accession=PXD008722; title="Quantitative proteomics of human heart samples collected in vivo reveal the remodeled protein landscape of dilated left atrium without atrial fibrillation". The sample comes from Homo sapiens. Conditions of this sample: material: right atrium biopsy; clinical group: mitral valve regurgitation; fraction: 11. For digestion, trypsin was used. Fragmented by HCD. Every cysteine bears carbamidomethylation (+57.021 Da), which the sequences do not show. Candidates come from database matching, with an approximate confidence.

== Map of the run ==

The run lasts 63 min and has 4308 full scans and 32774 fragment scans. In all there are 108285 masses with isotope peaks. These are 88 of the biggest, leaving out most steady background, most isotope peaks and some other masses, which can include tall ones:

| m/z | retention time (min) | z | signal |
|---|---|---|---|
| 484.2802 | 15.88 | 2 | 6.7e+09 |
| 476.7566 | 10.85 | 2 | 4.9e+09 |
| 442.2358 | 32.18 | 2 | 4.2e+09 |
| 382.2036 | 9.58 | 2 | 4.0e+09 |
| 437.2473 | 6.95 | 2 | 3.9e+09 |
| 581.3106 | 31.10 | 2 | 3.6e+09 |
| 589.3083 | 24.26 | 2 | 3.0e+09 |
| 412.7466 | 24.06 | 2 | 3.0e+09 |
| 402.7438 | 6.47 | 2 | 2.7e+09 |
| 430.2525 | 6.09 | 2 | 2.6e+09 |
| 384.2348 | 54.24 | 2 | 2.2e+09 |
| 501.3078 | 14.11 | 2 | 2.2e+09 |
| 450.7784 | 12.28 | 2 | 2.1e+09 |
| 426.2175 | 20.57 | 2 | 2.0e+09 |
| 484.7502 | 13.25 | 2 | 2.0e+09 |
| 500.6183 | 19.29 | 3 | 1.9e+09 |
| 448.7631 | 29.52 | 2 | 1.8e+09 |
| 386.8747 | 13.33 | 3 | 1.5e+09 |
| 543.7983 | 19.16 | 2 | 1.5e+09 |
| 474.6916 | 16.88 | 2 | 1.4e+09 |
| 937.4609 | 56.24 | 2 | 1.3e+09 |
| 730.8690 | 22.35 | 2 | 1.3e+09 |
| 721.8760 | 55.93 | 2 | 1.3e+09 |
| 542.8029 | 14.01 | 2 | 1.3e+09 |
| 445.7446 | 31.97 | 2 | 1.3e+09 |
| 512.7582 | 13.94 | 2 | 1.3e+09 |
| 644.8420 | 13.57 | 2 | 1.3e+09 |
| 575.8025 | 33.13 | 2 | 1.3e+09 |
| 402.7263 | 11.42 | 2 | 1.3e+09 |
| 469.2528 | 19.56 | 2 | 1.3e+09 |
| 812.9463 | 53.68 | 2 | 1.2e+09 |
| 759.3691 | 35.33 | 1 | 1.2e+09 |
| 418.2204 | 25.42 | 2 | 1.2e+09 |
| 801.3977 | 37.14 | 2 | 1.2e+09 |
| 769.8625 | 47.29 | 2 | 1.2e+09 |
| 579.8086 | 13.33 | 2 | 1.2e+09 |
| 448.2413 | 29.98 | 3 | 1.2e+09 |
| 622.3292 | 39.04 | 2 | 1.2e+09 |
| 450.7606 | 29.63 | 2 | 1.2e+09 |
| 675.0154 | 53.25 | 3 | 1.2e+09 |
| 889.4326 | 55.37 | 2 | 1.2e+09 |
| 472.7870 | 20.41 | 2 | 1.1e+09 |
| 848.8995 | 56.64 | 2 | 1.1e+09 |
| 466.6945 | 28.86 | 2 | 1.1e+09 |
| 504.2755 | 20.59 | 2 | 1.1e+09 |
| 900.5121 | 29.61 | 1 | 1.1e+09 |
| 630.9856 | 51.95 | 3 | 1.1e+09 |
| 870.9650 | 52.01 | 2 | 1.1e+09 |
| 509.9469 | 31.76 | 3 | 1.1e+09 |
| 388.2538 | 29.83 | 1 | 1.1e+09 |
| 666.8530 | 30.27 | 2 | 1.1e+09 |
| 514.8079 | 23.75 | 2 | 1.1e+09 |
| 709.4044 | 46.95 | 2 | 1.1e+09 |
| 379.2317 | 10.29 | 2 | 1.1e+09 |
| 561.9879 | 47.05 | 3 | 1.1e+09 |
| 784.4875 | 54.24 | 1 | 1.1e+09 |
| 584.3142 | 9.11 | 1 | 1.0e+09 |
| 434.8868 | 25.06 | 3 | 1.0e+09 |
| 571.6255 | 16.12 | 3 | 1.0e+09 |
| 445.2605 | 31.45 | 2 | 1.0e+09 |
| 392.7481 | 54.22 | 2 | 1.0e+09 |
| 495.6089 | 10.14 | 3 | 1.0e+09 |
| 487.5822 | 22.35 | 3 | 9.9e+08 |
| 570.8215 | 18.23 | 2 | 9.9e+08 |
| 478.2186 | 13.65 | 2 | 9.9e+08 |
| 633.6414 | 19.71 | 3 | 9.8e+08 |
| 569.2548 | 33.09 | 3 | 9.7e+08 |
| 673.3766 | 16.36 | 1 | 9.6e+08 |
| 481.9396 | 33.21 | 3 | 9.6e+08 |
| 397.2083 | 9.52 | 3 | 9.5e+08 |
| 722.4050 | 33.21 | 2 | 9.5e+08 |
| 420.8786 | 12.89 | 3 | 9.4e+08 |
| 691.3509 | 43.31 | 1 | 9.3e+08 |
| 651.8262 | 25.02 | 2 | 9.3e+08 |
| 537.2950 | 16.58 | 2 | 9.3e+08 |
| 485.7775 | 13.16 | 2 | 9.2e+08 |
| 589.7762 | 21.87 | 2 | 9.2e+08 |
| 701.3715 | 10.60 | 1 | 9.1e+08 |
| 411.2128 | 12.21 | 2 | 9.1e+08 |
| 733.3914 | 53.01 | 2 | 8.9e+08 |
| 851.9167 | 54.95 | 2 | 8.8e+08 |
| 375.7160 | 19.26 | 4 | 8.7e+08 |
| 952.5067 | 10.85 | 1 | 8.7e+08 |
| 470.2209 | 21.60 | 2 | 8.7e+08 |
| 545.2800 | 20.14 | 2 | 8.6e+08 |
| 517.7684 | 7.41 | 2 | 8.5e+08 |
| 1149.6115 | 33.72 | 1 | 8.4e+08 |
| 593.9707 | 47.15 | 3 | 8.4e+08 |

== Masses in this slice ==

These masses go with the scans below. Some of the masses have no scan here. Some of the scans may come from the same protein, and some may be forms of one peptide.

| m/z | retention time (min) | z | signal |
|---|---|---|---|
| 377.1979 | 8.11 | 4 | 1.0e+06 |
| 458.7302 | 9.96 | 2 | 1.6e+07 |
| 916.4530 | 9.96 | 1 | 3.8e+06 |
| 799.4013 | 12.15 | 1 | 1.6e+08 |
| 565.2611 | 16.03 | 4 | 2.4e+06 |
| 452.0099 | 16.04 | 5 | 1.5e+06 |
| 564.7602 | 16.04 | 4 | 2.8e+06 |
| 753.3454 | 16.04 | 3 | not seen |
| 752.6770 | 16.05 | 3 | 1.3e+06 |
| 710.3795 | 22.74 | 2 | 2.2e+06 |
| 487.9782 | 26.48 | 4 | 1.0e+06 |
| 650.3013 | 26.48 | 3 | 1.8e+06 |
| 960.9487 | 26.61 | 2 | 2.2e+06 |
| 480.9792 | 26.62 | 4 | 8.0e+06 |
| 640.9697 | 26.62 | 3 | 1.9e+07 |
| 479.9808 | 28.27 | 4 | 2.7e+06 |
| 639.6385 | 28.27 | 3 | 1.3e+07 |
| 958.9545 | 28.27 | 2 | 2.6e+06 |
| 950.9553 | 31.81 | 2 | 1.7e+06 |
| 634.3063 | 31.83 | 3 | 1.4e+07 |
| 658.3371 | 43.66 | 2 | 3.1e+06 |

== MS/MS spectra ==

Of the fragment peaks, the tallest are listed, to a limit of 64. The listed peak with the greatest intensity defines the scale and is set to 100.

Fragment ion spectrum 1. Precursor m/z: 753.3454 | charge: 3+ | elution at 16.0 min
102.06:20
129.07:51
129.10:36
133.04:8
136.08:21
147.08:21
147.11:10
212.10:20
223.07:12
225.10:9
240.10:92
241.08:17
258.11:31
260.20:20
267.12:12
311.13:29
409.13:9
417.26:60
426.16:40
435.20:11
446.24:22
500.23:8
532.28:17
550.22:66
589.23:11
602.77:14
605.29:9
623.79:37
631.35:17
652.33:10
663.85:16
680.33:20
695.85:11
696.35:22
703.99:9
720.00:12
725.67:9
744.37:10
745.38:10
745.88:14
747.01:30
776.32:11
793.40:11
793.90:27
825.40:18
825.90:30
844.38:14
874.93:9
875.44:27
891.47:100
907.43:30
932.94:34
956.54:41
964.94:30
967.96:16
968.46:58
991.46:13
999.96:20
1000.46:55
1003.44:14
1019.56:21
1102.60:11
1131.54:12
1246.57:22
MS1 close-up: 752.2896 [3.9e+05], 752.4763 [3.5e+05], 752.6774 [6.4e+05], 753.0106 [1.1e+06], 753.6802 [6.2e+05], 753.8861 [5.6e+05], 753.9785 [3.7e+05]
Assigned peaks: 417.26 is y4 | 532.28 is y5 | 631.35 is y6 | 891.47 is y8 | 446.24 is y8^2+ | 1019.56 is y9 | 652.33 is y11^2+ | 695.85 is y12^2+ | 745.38 is y13^2+ | 825.40 is y14^2+ | 999.96 is y17^2+ | 258.11 is b2 | 1102.60 is y10-CH4SO | 663.85 is y12-CH4SO^2+ | 793.40 is y14-CH4SO^2+ | 967.96 is y17-CH4SO^2+ | 991.46 is y17-NH3^2+ | 240.10 is b2-H2O | 241.08 is b2-NH3 | 311.13 is b3-H2O | 426.16 is b4-H2O | 589.23 is b5-H2O | 102.06 is a1 | 747.01 is prec-NH3^3+ | 225.10 is int(SH) | 500.23 is int(SHM(ox)K) | 133.04 is imm C(cam) | 136.08 is imm Y | 696.35 is y12^2+ 13C | 745.88 is y13^2+ 13C | 793.90 is y14-CH4SO^2+ 13C | 825.90 is y14^2+ 13C | 968.46 is y17-CH4SO^2+ 13C | 1000.46 is y17^2+ 13C
Peptide matches:
- EQADYCVSHM(ox)KPYVDGKGR via the M+2 peak, probable
Source protein: Spectrin alpha chain, non-erythrocytic 1 (SPTAN1, Q13813)

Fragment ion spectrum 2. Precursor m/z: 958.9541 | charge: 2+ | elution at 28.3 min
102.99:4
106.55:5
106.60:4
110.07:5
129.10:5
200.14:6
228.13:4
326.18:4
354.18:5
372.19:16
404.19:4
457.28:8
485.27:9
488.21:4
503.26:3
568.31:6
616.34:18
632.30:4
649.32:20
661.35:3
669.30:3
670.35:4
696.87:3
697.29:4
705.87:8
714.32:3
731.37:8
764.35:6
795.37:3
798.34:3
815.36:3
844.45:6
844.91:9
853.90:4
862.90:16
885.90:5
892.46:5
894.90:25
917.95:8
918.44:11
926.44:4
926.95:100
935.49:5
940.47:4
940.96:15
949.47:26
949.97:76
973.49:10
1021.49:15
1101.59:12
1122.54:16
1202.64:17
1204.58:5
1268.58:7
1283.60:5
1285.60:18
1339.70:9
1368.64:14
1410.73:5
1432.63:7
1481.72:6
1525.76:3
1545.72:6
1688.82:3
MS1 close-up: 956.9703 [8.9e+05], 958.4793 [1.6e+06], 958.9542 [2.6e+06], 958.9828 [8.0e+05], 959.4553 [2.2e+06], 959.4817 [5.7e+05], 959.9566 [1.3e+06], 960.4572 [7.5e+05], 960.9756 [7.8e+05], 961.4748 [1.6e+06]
Assigned peaks: 649.32 is y4 | 764.35 is y5 | 1021.49 is y8 | 1122.54 is y9 | 1285.60 is y10 | 1432.63 is y11 | 1545.72 is y12 | 894.90 is y15^2+ | 372.19 is b4 | 485.27 is b5 | 632.30 is b6 | 795.37 is b7 | 1268.58 is b12 | 885.90 is b15^2+ | 129.10 is y1-H2O | 1368.64 is y11-CH4SO | 1481.72 is y12-CH4SO | 862.90 is y15-CH4SO^2+ | 354.18 is b4-H2O | 568.31 is b6-CH4SO | 731.37 is b7-CH4SO | 1204.58 is b12-CH4SO | 457.28 is a5 | 926.95 is prec-CH4SO^2+
Peptide matches:
- KGADIM(ox)YTGTVDCWRK, confident
Source protein: ADP/ATP translocase 1 (SLC25A4, P12235) (or a close relative)

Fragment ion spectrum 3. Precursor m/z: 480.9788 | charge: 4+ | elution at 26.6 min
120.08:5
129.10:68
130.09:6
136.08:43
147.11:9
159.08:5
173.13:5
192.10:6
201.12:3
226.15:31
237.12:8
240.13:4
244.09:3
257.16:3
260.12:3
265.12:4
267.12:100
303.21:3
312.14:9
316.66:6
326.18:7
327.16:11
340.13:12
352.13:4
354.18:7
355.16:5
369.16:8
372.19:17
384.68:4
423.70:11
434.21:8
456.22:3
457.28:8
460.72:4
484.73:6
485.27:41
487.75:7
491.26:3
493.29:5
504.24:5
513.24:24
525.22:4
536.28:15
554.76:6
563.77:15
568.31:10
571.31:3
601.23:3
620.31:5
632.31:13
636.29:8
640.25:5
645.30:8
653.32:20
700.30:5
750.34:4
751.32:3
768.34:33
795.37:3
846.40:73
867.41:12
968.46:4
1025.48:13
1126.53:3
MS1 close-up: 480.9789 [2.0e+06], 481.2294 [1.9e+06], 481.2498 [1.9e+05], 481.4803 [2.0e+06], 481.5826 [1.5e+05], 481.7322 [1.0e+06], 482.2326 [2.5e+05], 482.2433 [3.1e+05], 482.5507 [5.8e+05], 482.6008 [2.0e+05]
Compared with scan 2, the neutral mass is about 3.99 Da heavier. Shared peaks include scan 2's b4, b5, b6 and b7. Shifted by that mass: scan 2's y4 to 653.32, y5 to 768.34, y8 to 1025.48, y9 to 1126.53.
Assigned peaks: 147.11 is y1 | 303.21 is y2 | 493.29 is y3 | 653.32 is y4 | 327.16 is y4^2+ | 768.34 is y5 | 384.68 is y5^2+ | 867.41 is y6 | 434.21 is y6^2+ | 968.46 is y7 | 484.73 is y7^2+ | 1025.48 is y8 | 513.24 is y8^2+ | 1126.53 is y9 | 563.77 is y9^2+ | 645.30 is y10^2+ | 257.16 is b3 | 372.19 is b4 | 485.27 is b5 | 632.31 is b6 | 316.66 is b6^2+ | 795.37 is b7 | 129.10 is y1-H2O | 130.09 is y1-NH3 | 636.29 is y4-NH3 | 750.34 is y5-H2O | 751.32 is y5-NH3 | 504.24 is y8-H2O^2+ | 554.76 is y9-H2O^2+ | 240.13 is b3-NH3 | 120.08 is b3-H2O^2+ | 354.18 is b4-H2O | 355.16 is b4-NH3 | 568.31 is b6-CH4SO | 457.28 is a5 | 159.08 is int(TG) | 173.13 is int(TV-CO) | 201.12 is int(TV) | 237.12 is int(YT-CO) | 244.09 is int(GAD) | 260.12 is int(TGT) | 265.12 is int(YT) | 136.08 is imm Y
Peptide matches:
- KGADIM(ox)YTGTVDCW(kyn)RK, probable
Source protein: ADP/ATP translocase 1 (SLC25A4, P12235) (or a close relative)

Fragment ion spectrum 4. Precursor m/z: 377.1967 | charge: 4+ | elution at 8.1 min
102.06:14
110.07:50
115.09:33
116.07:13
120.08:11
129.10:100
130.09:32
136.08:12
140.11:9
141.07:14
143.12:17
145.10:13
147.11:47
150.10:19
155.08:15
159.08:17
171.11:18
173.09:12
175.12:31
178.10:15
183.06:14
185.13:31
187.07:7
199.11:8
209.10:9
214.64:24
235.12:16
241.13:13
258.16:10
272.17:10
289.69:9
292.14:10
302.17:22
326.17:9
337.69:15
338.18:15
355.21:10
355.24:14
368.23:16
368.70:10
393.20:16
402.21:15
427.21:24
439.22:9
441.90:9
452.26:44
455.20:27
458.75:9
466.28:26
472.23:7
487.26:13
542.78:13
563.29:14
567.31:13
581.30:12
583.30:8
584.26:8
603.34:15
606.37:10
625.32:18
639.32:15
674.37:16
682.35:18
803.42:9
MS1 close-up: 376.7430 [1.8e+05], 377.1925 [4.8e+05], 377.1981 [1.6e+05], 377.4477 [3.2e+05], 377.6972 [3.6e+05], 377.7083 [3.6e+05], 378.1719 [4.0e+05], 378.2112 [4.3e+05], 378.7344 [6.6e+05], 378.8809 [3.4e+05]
Assigned peaks: 175.12 is y1 | 338.18 is y2 | 466.28 is y3 | 603.34 is y4 | 302.17 is y4^2+ | 674.37 is y5 | 337.69 is y5^2+ | 803.42 is y6 | 402.21 is y6^2+ | 458.75 is y7^2+ | 487.26 is y8^2+ | 258.16 is b2 | 393.20 is y6-H2O^2+ | 542.78 is y9-NH3^2+ | 241.13 is b2-NH3 | 102.06 is imm E | 110.07 is imm H | 136.08 is imm Y
Peptide matches:
- TRM(ox)QGLEAHKYR, confident
Source protein: Tricarboxylate transport protein, mitochondrial (SLC25A1, P53007)

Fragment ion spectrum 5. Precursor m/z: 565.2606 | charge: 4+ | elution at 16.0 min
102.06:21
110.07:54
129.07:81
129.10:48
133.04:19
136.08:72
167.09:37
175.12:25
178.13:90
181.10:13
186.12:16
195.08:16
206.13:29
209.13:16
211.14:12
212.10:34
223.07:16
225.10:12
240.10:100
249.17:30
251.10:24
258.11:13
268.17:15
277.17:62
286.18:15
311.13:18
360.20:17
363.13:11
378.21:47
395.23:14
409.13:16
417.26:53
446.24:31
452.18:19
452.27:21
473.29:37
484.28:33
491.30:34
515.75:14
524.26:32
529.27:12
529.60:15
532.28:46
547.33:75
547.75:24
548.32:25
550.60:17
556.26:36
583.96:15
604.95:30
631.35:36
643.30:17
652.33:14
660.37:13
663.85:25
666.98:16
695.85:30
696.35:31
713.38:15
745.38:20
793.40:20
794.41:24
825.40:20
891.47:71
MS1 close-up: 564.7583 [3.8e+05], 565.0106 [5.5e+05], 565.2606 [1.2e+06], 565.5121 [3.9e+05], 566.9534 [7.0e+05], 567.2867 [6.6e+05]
Assigned peaks: 175.12 is y1 | 417.26 is y4 | 209.13 is y4^2+ | 532.28 is y5 | 631.35 is y6 | 794.41 is y7 | 891.47 is y8 | 446.24 is y8^2+ | 652.33 is y11^2+ | 695.85 is y12^2+ | 745.38 is y13^2+ | 825.40 is y14^2+ | 550.60 is y14^3+ | 604.95 is y15^3+ | 643.30 is y16^3+ | 666.98 is y17^3+ | 258.11 is b2 | 663.85 is y12-CH4SO^2+ | 713.38 is y13-CH4SO^2+ | 793.40 is y14-CH4SO^2+ | 240.10 is b2-H2O | 311.13 is b3-H2O | 102.06 is a1 | 110.07 is imm H | 133.04 is imm C(cam) | 136.08 is imm Y | 696.35 is y12^2+ 13C
Peptide matches:
- EQADYCVSHM(ox)KPYVDGKGR via the M+2 peak, probable
Source protein: Spectrin alpha chain, non-erythrocytic 1 (SPTAN1, Q13813)

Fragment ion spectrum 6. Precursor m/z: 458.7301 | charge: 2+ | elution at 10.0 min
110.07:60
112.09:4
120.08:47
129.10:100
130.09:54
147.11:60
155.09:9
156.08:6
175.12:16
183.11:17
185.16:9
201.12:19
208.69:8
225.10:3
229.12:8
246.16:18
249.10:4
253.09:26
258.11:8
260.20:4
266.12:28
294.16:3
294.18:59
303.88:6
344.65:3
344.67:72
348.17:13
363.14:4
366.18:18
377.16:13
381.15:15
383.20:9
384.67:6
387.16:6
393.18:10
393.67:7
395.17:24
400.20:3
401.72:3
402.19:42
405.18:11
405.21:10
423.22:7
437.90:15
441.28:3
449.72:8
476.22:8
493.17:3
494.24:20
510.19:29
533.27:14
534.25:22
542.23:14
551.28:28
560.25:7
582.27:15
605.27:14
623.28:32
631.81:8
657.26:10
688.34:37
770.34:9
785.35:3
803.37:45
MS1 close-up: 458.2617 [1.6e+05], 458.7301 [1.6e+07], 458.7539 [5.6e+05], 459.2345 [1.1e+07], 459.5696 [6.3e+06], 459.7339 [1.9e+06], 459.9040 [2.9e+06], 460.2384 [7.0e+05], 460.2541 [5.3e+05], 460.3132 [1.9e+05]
Assigned peaks: 147.11 is y1 | 294.18 is y2 | 423.22 is y3 | 551.28 is y4 | 688.34 is y5 | 344.67 is y5^2+ | 803.37 is y6 | 402.19 is y6^2+ | 229.12 is b2 | 366.18 is b3 | 494.24 is b4 | 623.28 is b5 | 770.34 is b6 | 129.10 is y1-H2O | 130.09 is y1-NH3 | 405.21 is y3-H2O | 533.27 is y4-H2O | 534.25 is y4-NH3 | 785.35 is y6-H2O | 393.18 is y6-H2O^2+ | 393.67 is y6-NH3^2+ | 348.17 is b3-H2O | 476.22 is b4-H2O | 605.27 is b5-H2O | 201.12 is a2 | 449.72 is prec-H2O^2+ | 225.10 is int(N(deam)H-CO) | 253.09 is int(N(deam)H) | 258.11 is int(QE) | 266.12 is int(HQ) | 377.16 is int(HQE-H2O) | 381.15 is int(N(deam)HQ) | 387.16 is int(QEF-H2O) | 395.17 is int(HQE) | 405.18 is int(QEF) | 510.19 is int(N(deam)HQE) | 542.23 is int(HQEF) | 110.07 is imm H | 120.08 is imm F
Peptide matches:
- LN(deam)HQEFK, confident
Source protein: Spectrin alpha chain, non-erythrocytic 1 (SPTAN1, Q13813)

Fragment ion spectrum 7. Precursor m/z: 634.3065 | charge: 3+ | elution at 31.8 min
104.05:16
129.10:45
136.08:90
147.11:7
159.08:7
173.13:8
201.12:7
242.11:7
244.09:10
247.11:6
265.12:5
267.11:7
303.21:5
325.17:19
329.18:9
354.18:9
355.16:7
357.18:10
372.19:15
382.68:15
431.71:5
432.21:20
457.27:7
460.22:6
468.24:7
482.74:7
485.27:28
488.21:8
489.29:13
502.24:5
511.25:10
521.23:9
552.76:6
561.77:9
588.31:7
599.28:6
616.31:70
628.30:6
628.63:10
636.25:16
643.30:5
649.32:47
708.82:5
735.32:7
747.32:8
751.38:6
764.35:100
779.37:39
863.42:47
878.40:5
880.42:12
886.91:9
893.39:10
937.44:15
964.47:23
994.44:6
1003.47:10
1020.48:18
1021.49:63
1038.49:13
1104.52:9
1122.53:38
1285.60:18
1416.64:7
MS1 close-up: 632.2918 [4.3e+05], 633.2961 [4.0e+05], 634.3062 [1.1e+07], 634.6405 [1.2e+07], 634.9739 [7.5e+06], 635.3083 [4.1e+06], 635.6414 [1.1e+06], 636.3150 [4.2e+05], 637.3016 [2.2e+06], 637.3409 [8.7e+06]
Compared with scan 2, this peptide measures about 16.00 Da lighter. Shared peaks include that scan's b4, b5, y4, y5, y8, y9 and y10. Moved by the same mass, divided by the ion's charge: scan 2's b6 to 616.31, b7 to 779.37, y11 to 1416.64, y15^2+ to 886.91.
Assigned peaks: 147.11 is y1 | 303.21 is y2 | 489.29 is y3 | 649.32 is y4 | 325.17 is y4^2+ | 764.35 is y5 | 382.68 is y5^2+ | 863.42 is y6 | 432.21 is y6^2+ | 964.47 is y7 | 482.74 is y7^2+ | 1021.49 is y8 | 511.25 is y8^2+ | 1122.53 is y9 | 561.77 is y9^2+ | 1285.60 is y10 | 643.30 is y10^2+ | 1416.64 is y11 | 708.82 is y11^2+ | 886.91 is y15^2+ | 372.19 is b4 | 485.27 is b5 | 616.31 is b6 | 779.37 is b7 | 880.42 is b8 | 937.44 is b9 | 1038.49 is b10 | 129.10 is y1-H2O | 747.32 is y5-NH3 | 1003.47 is y8-H2O | 502.24 is y8-H2O^2+ | 1104.52 is y9-H2O | 552.76 is y9-H2O^2+ | 354.18 is b4-H2O | 355.16 is b4-NH3 | 468.24 is b5-NH3 | 599.28 is b6-NH3 | 431.71 is b8-H2O^2+ | 460.22 is b9-H2O^2+ | 1020.48 is b10-H2O | 457.27 is a5 | 588.31 is a6 | 751.38 is a7 | 628.30 is prec-H2O^3+ | 628.63 is prec-NH3^3+ | 159.08 is int(TG) | 173.13 is int(TV-CO) | 201.12 is int(TV) | 244.09 is int(GAD) | 247.11 is int(YT-H2O) | 265.12 is int(YT) | 357.18 is int(GADI) | 104.05 is imm M | 136.08 is imm Y
Peptide matches:
- KGADIMYTGTVDCWRK, confident
Source protein: ADP/ATP translocase 1 (SLC25A4, P12235) (or a close relative)

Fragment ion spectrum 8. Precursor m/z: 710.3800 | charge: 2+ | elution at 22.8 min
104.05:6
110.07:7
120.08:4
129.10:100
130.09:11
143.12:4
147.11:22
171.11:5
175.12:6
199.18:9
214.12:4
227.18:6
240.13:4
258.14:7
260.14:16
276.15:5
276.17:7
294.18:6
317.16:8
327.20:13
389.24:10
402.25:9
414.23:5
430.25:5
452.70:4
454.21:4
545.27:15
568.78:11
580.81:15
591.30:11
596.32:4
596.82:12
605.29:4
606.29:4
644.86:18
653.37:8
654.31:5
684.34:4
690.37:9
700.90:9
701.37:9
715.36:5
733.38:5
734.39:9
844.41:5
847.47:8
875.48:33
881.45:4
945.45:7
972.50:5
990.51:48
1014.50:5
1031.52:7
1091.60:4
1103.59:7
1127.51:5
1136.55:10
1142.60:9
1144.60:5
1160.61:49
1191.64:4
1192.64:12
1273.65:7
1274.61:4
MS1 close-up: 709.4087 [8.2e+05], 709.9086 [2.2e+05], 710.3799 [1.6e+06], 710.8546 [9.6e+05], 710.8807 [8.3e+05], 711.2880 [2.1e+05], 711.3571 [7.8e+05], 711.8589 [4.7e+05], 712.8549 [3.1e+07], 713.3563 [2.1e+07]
Assigned peaks: 147.11 is y1 | 389.24 is y3 | 591.30 is y5 | 690.37 is y6 | 875.48 is y8 | 990.51 is y9 | 1103.59 is y10 | 1160.61 is y11 | 580.81 is y11^2+ | 644.86 is y12^2+ | 260.14 is b2 | 317.16 is b3 | 430.25 is b4 | 545.27 is b5 | 1031.52 is b10 | 1144.60 is b11 | 1273.65 is b12 | 129.10 is y1-H2O | 130.09 is y1-NH3 | 258.14 is y2-H2O | 972.50 is y9-H2O | 1142.60 is y11-H2O | 402.25 is a4 | 701.37 is prec-H2O^2+ | 143.12 is int(GL-CO) | 171.11 is int(GL) | 414.23 is int(KGLN(deam)) | 104.05 is imm M
Peptide matches:
- MKGLN(deam)GKVSDLEK, confident
Source protein: Spectrin alpha chain, non-erythrocytic 1 (SPTAN1, Q13813)

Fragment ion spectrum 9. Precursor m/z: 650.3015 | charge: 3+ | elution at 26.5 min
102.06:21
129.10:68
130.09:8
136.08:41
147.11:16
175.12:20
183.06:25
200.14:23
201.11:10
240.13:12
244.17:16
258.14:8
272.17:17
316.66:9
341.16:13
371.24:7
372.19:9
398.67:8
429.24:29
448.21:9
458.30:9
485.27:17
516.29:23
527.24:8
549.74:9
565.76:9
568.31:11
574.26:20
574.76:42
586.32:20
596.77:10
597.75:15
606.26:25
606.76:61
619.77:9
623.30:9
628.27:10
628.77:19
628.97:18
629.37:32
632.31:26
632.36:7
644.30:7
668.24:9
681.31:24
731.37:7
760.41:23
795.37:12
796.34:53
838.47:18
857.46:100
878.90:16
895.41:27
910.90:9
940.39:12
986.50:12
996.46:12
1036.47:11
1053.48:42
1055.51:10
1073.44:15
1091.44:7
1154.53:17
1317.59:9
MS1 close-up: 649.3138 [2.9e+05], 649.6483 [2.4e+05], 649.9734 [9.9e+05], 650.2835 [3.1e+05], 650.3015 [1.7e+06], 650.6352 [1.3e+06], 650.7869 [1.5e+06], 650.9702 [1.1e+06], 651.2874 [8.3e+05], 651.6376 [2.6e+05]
Compared with scan 2, the neutral mass is about 31.99 Da heavier. The peaks in common include that scan's b4, b5, b6 and b7. Moved by the same mass: that scan's y4 to 681.31, y5 to 796.34, y8 to 1053.48, y9 to 1154.53, y10 to 1317.59.
Assigned peaks: 147.11 is y1 | 681.31 is y4 | 341.16 is y4^2+ | 796.34 is y5 | 398.67 is y5^2+ | 895.41 is y6 | 448.21 is y6^2+ | 996.46 is y7 | 1053.48 is y8 | 527.24 is y8^2+ | 1154.53 is y9 | 1317.59 is y10 | 910.90 is y15^2+ | 372.19 is b4 | 485.27 is b5 | 632.31 is b6 | 316.66 is b6^2+ | 795.37 is b7 | 129.10 is y1-H2O | 130.09 is y1-NH3 | 878.90 is y15-CH4SO^2+ | 240.13 is b3-NH3 | 568.31 is b6-CH4SO | 731.37 is b7-CH4SO | 1036.47 is b10-H2O | 628.97 is prec-CH4SO^3+ | 644.30 is prec-H2O^3+ | 258.14 is int(GTV) | 136.08 is imm Y
Peptide matches:
- KGADIM(ox)YTGTVDCW(diox)RK, probable
Source protein: ADP/ATP translocase 1 (SLC25A4, P12235) (or a close relative)

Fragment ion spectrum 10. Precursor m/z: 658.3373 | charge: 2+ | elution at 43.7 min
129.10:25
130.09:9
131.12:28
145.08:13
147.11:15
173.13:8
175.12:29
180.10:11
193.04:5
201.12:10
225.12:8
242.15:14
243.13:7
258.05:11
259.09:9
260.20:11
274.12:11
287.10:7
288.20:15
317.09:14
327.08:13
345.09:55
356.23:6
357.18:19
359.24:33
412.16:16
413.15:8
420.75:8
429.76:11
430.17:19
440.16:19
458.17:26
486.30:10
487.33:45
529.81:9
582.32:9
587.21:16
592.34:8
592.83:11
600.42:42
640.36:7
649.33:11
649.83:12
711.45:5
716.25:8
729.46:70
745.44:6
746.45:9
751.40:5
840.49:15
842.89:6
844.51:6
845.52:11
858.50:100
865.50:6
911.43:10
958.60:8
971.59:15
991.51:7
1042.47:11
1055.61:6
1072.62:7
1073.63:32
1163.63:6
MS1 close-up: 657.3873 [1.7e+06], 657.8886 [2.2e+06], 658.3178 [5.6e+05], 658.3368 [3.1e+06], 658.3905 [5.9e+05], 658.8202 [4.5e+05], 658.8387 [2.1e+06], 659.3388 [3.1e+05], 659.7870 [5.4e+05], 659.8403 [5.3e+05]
Assigned peaks: 175.12 is y1 | 288.20 is y2 | 359.24 is y3 | 487.33 is y4 | 600.42 is y5 | 729.46 is y6 | 858.50 is y7 | 429.76 is y7^2+ | 971.59 is y8 | 486.30 is y8^2+ | 529.81 is y9^2+ | 258.05 is b2 | 345.09 is b3 | 458.17 is b4 | 587.21 is b5 | 716.25 is b6 | 711.45 is y6-H2O | 356.23 is y6-H2O^2+ | 840.49 is y7-H2O | 420.75 is y7-H2O^2+ | 327.08 is b3-H2O | 440.16 is b4-H2O | 317.09 is a3 | 430.17 is a4 | 649.33 is prec-H2O^2+ | 649.83 is prec-NH3^2+ | 173.13 is int(SL-CO) | 201.12 is int(SL) | 225.12 is int(LE-H2O) | 243.13 is int(LE) | 259.09 is int(EE)
Peptide matches:
- CN(-nh3)SLEEIKALR, probable
Source protein: Spectrin alpha chain, non-erythrocytic 1 (SPTAN1, Q13813)

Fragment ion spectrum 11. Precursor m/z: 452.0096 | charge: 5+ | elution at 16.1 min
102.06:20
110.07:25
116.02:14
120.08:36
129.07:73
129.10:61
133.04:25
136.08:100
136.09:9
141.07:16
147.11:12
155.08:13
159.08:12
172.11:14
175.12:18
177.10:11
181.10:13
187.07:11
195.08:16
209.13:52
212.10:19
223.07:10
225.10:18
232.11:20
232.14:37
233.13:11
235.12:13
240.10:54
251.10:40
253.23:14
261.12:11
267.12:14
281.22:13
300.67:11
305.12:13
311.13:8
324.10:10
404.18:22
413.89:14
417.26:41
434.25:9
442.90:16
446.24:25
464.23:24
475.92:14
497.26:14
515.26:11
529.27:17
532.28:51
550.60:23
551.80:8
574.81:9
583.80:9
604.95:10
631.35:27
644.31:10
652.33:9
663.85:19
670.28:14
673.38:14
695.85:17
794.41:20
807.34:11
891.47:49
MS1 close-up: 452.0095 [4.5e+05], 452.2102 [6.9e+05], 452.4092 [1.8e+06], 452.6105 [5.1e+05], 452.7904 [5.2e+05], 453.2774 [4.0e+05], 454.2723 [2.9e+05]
Assigned peaks: 175.12 is y1 | 232.14 is y2 | 417.26 is y4 | 209.13 is y4^2+ | 532.28 is y5 | 631.35 is y6 | 794.41 is y7 | 891.47 is y8 | 446.24 is y8^2+ | 583.80 is y10^2+ | 652.33 is y11^2+ | 695.85 is y12^2+ | 464.23 is y12^3+ | 497.26 is y13^3+ | 550.60 is y14^3+ | 604.95 is y15^3+ | 172.11 is y3-NH3^2+ | 551.80 is y10-CH4SO^2+ | 663.85 is y12-CH4SO^2+ | 240.10 is b2-H2O | 311.13 is b3-H2O | 102.06 is a1 | 159.08 is int(AD-CO) | 187.07 is int(AD) | 225.10 is int(SH) | 233.13 is int(PY-CO) | 261.12 is int(PY) | 324.10 is int(YC) | 110.07 is imm H | 133.04 is imm C(cam) | 136.08 is imm Y
Peptide matches:
- EQADYCVSHM(ox)KPYVDGKGR, confident
Source protein: Spectrin alpha chain, non-erythrocytic 1 (SPTAN1, Q13813)

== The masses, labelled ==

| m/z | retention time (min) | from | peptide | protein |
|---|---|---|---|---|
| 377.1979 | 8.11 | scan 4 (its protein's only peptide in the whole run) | TRM(ox)QGLEAHKYR | SLC25A1 (rests on one peptide) |
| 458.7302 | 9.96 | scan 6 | LN(deam)HQEFK | SPTAN1 |
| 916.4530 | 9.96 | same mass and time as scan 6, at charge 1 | LN(deam)HQEFK | SPTAN1 |
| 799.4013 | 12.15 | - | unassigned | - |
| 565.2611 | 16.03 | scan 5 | EQADYCVSHM(ox)KPYVDGKGR via the M+2 peak | SPTAN1 |
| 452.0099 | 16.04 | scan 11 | EQADYCVSHM(ox)KPYVDGKGR | SPTAN1 |
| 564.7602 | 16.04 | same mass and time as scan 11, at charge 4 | EQADYCVSHM(ox)KPYVDGKGR | SPTAN1 |
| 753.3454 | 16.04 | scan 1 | EQADYCVSHM(ox)KPYVDGKGR via the M+2 peak | SPTAN1 |
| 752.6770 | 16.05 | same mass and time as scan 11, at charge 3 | EQADYCVSHM(ox)KPYVDGKGR | SPTAN1 |
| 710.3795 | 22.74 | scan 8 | MKGLN(deam)GKVSDLEK | SPTAN1 |
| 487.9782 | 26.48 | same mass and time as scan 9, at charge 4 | KGADIM(ox)YTGTVDCW(diox)RK | SLC25A4 (or a close relative) |
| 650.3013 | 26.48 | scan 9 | KGADIM(ox)YTGTVDCW(diox)RK | SLC25A4 (or a close relative) |
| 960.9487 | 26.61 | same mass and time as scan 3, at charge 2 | KGADIM(ox)YTGTVDCW(kyn)RK | SLC25A4 (or a close relative) |
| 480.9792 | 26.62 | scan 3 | KGADIM(ox)YTGTVDCW(kyn)RK | SLC25A4 (or a close relative) |
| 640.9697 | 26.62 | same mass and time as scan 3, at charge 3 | KGADIM(ox)YTGTVDCW(kyn)RK | SLC25A4 (or a close relative) |
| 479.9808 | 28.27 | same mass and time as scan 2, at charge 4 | KGADIM(ox)YTGTVDCWRK | SLC25A4 (or a close relative) |
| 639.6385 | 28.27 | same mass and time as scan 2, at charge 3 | KGADIM(ox)YTGTVDCWRK | SLC25A4 (or a close relative) |
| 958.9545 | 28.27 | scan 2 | KGADIM(ox)YTGTVDCWRK | SLC25A4 (or a close relative) |
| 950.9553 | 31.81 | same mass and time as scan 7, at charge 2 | KGADIMYTGTVDCWRK | SLC25A4 (or a close relative) |
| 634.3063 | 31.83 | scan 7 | KGADIMYTGTVDCWRK | SLC25A4 (or a close relative) |
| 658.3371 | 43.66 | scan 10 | CN(-nh3)SLEEIKALR | SPTAN1 |

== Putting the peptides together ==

- Scans 1, 5, 6, 8, 10 and 11: 4 peptides of Spectrin alpha chain, non-erythrocytic 1 (SPTAN1, Q13813). These scans cover residues 1951-1963, 2120-2130, 2343-2349 and 2436-2454 of its 2472 residues.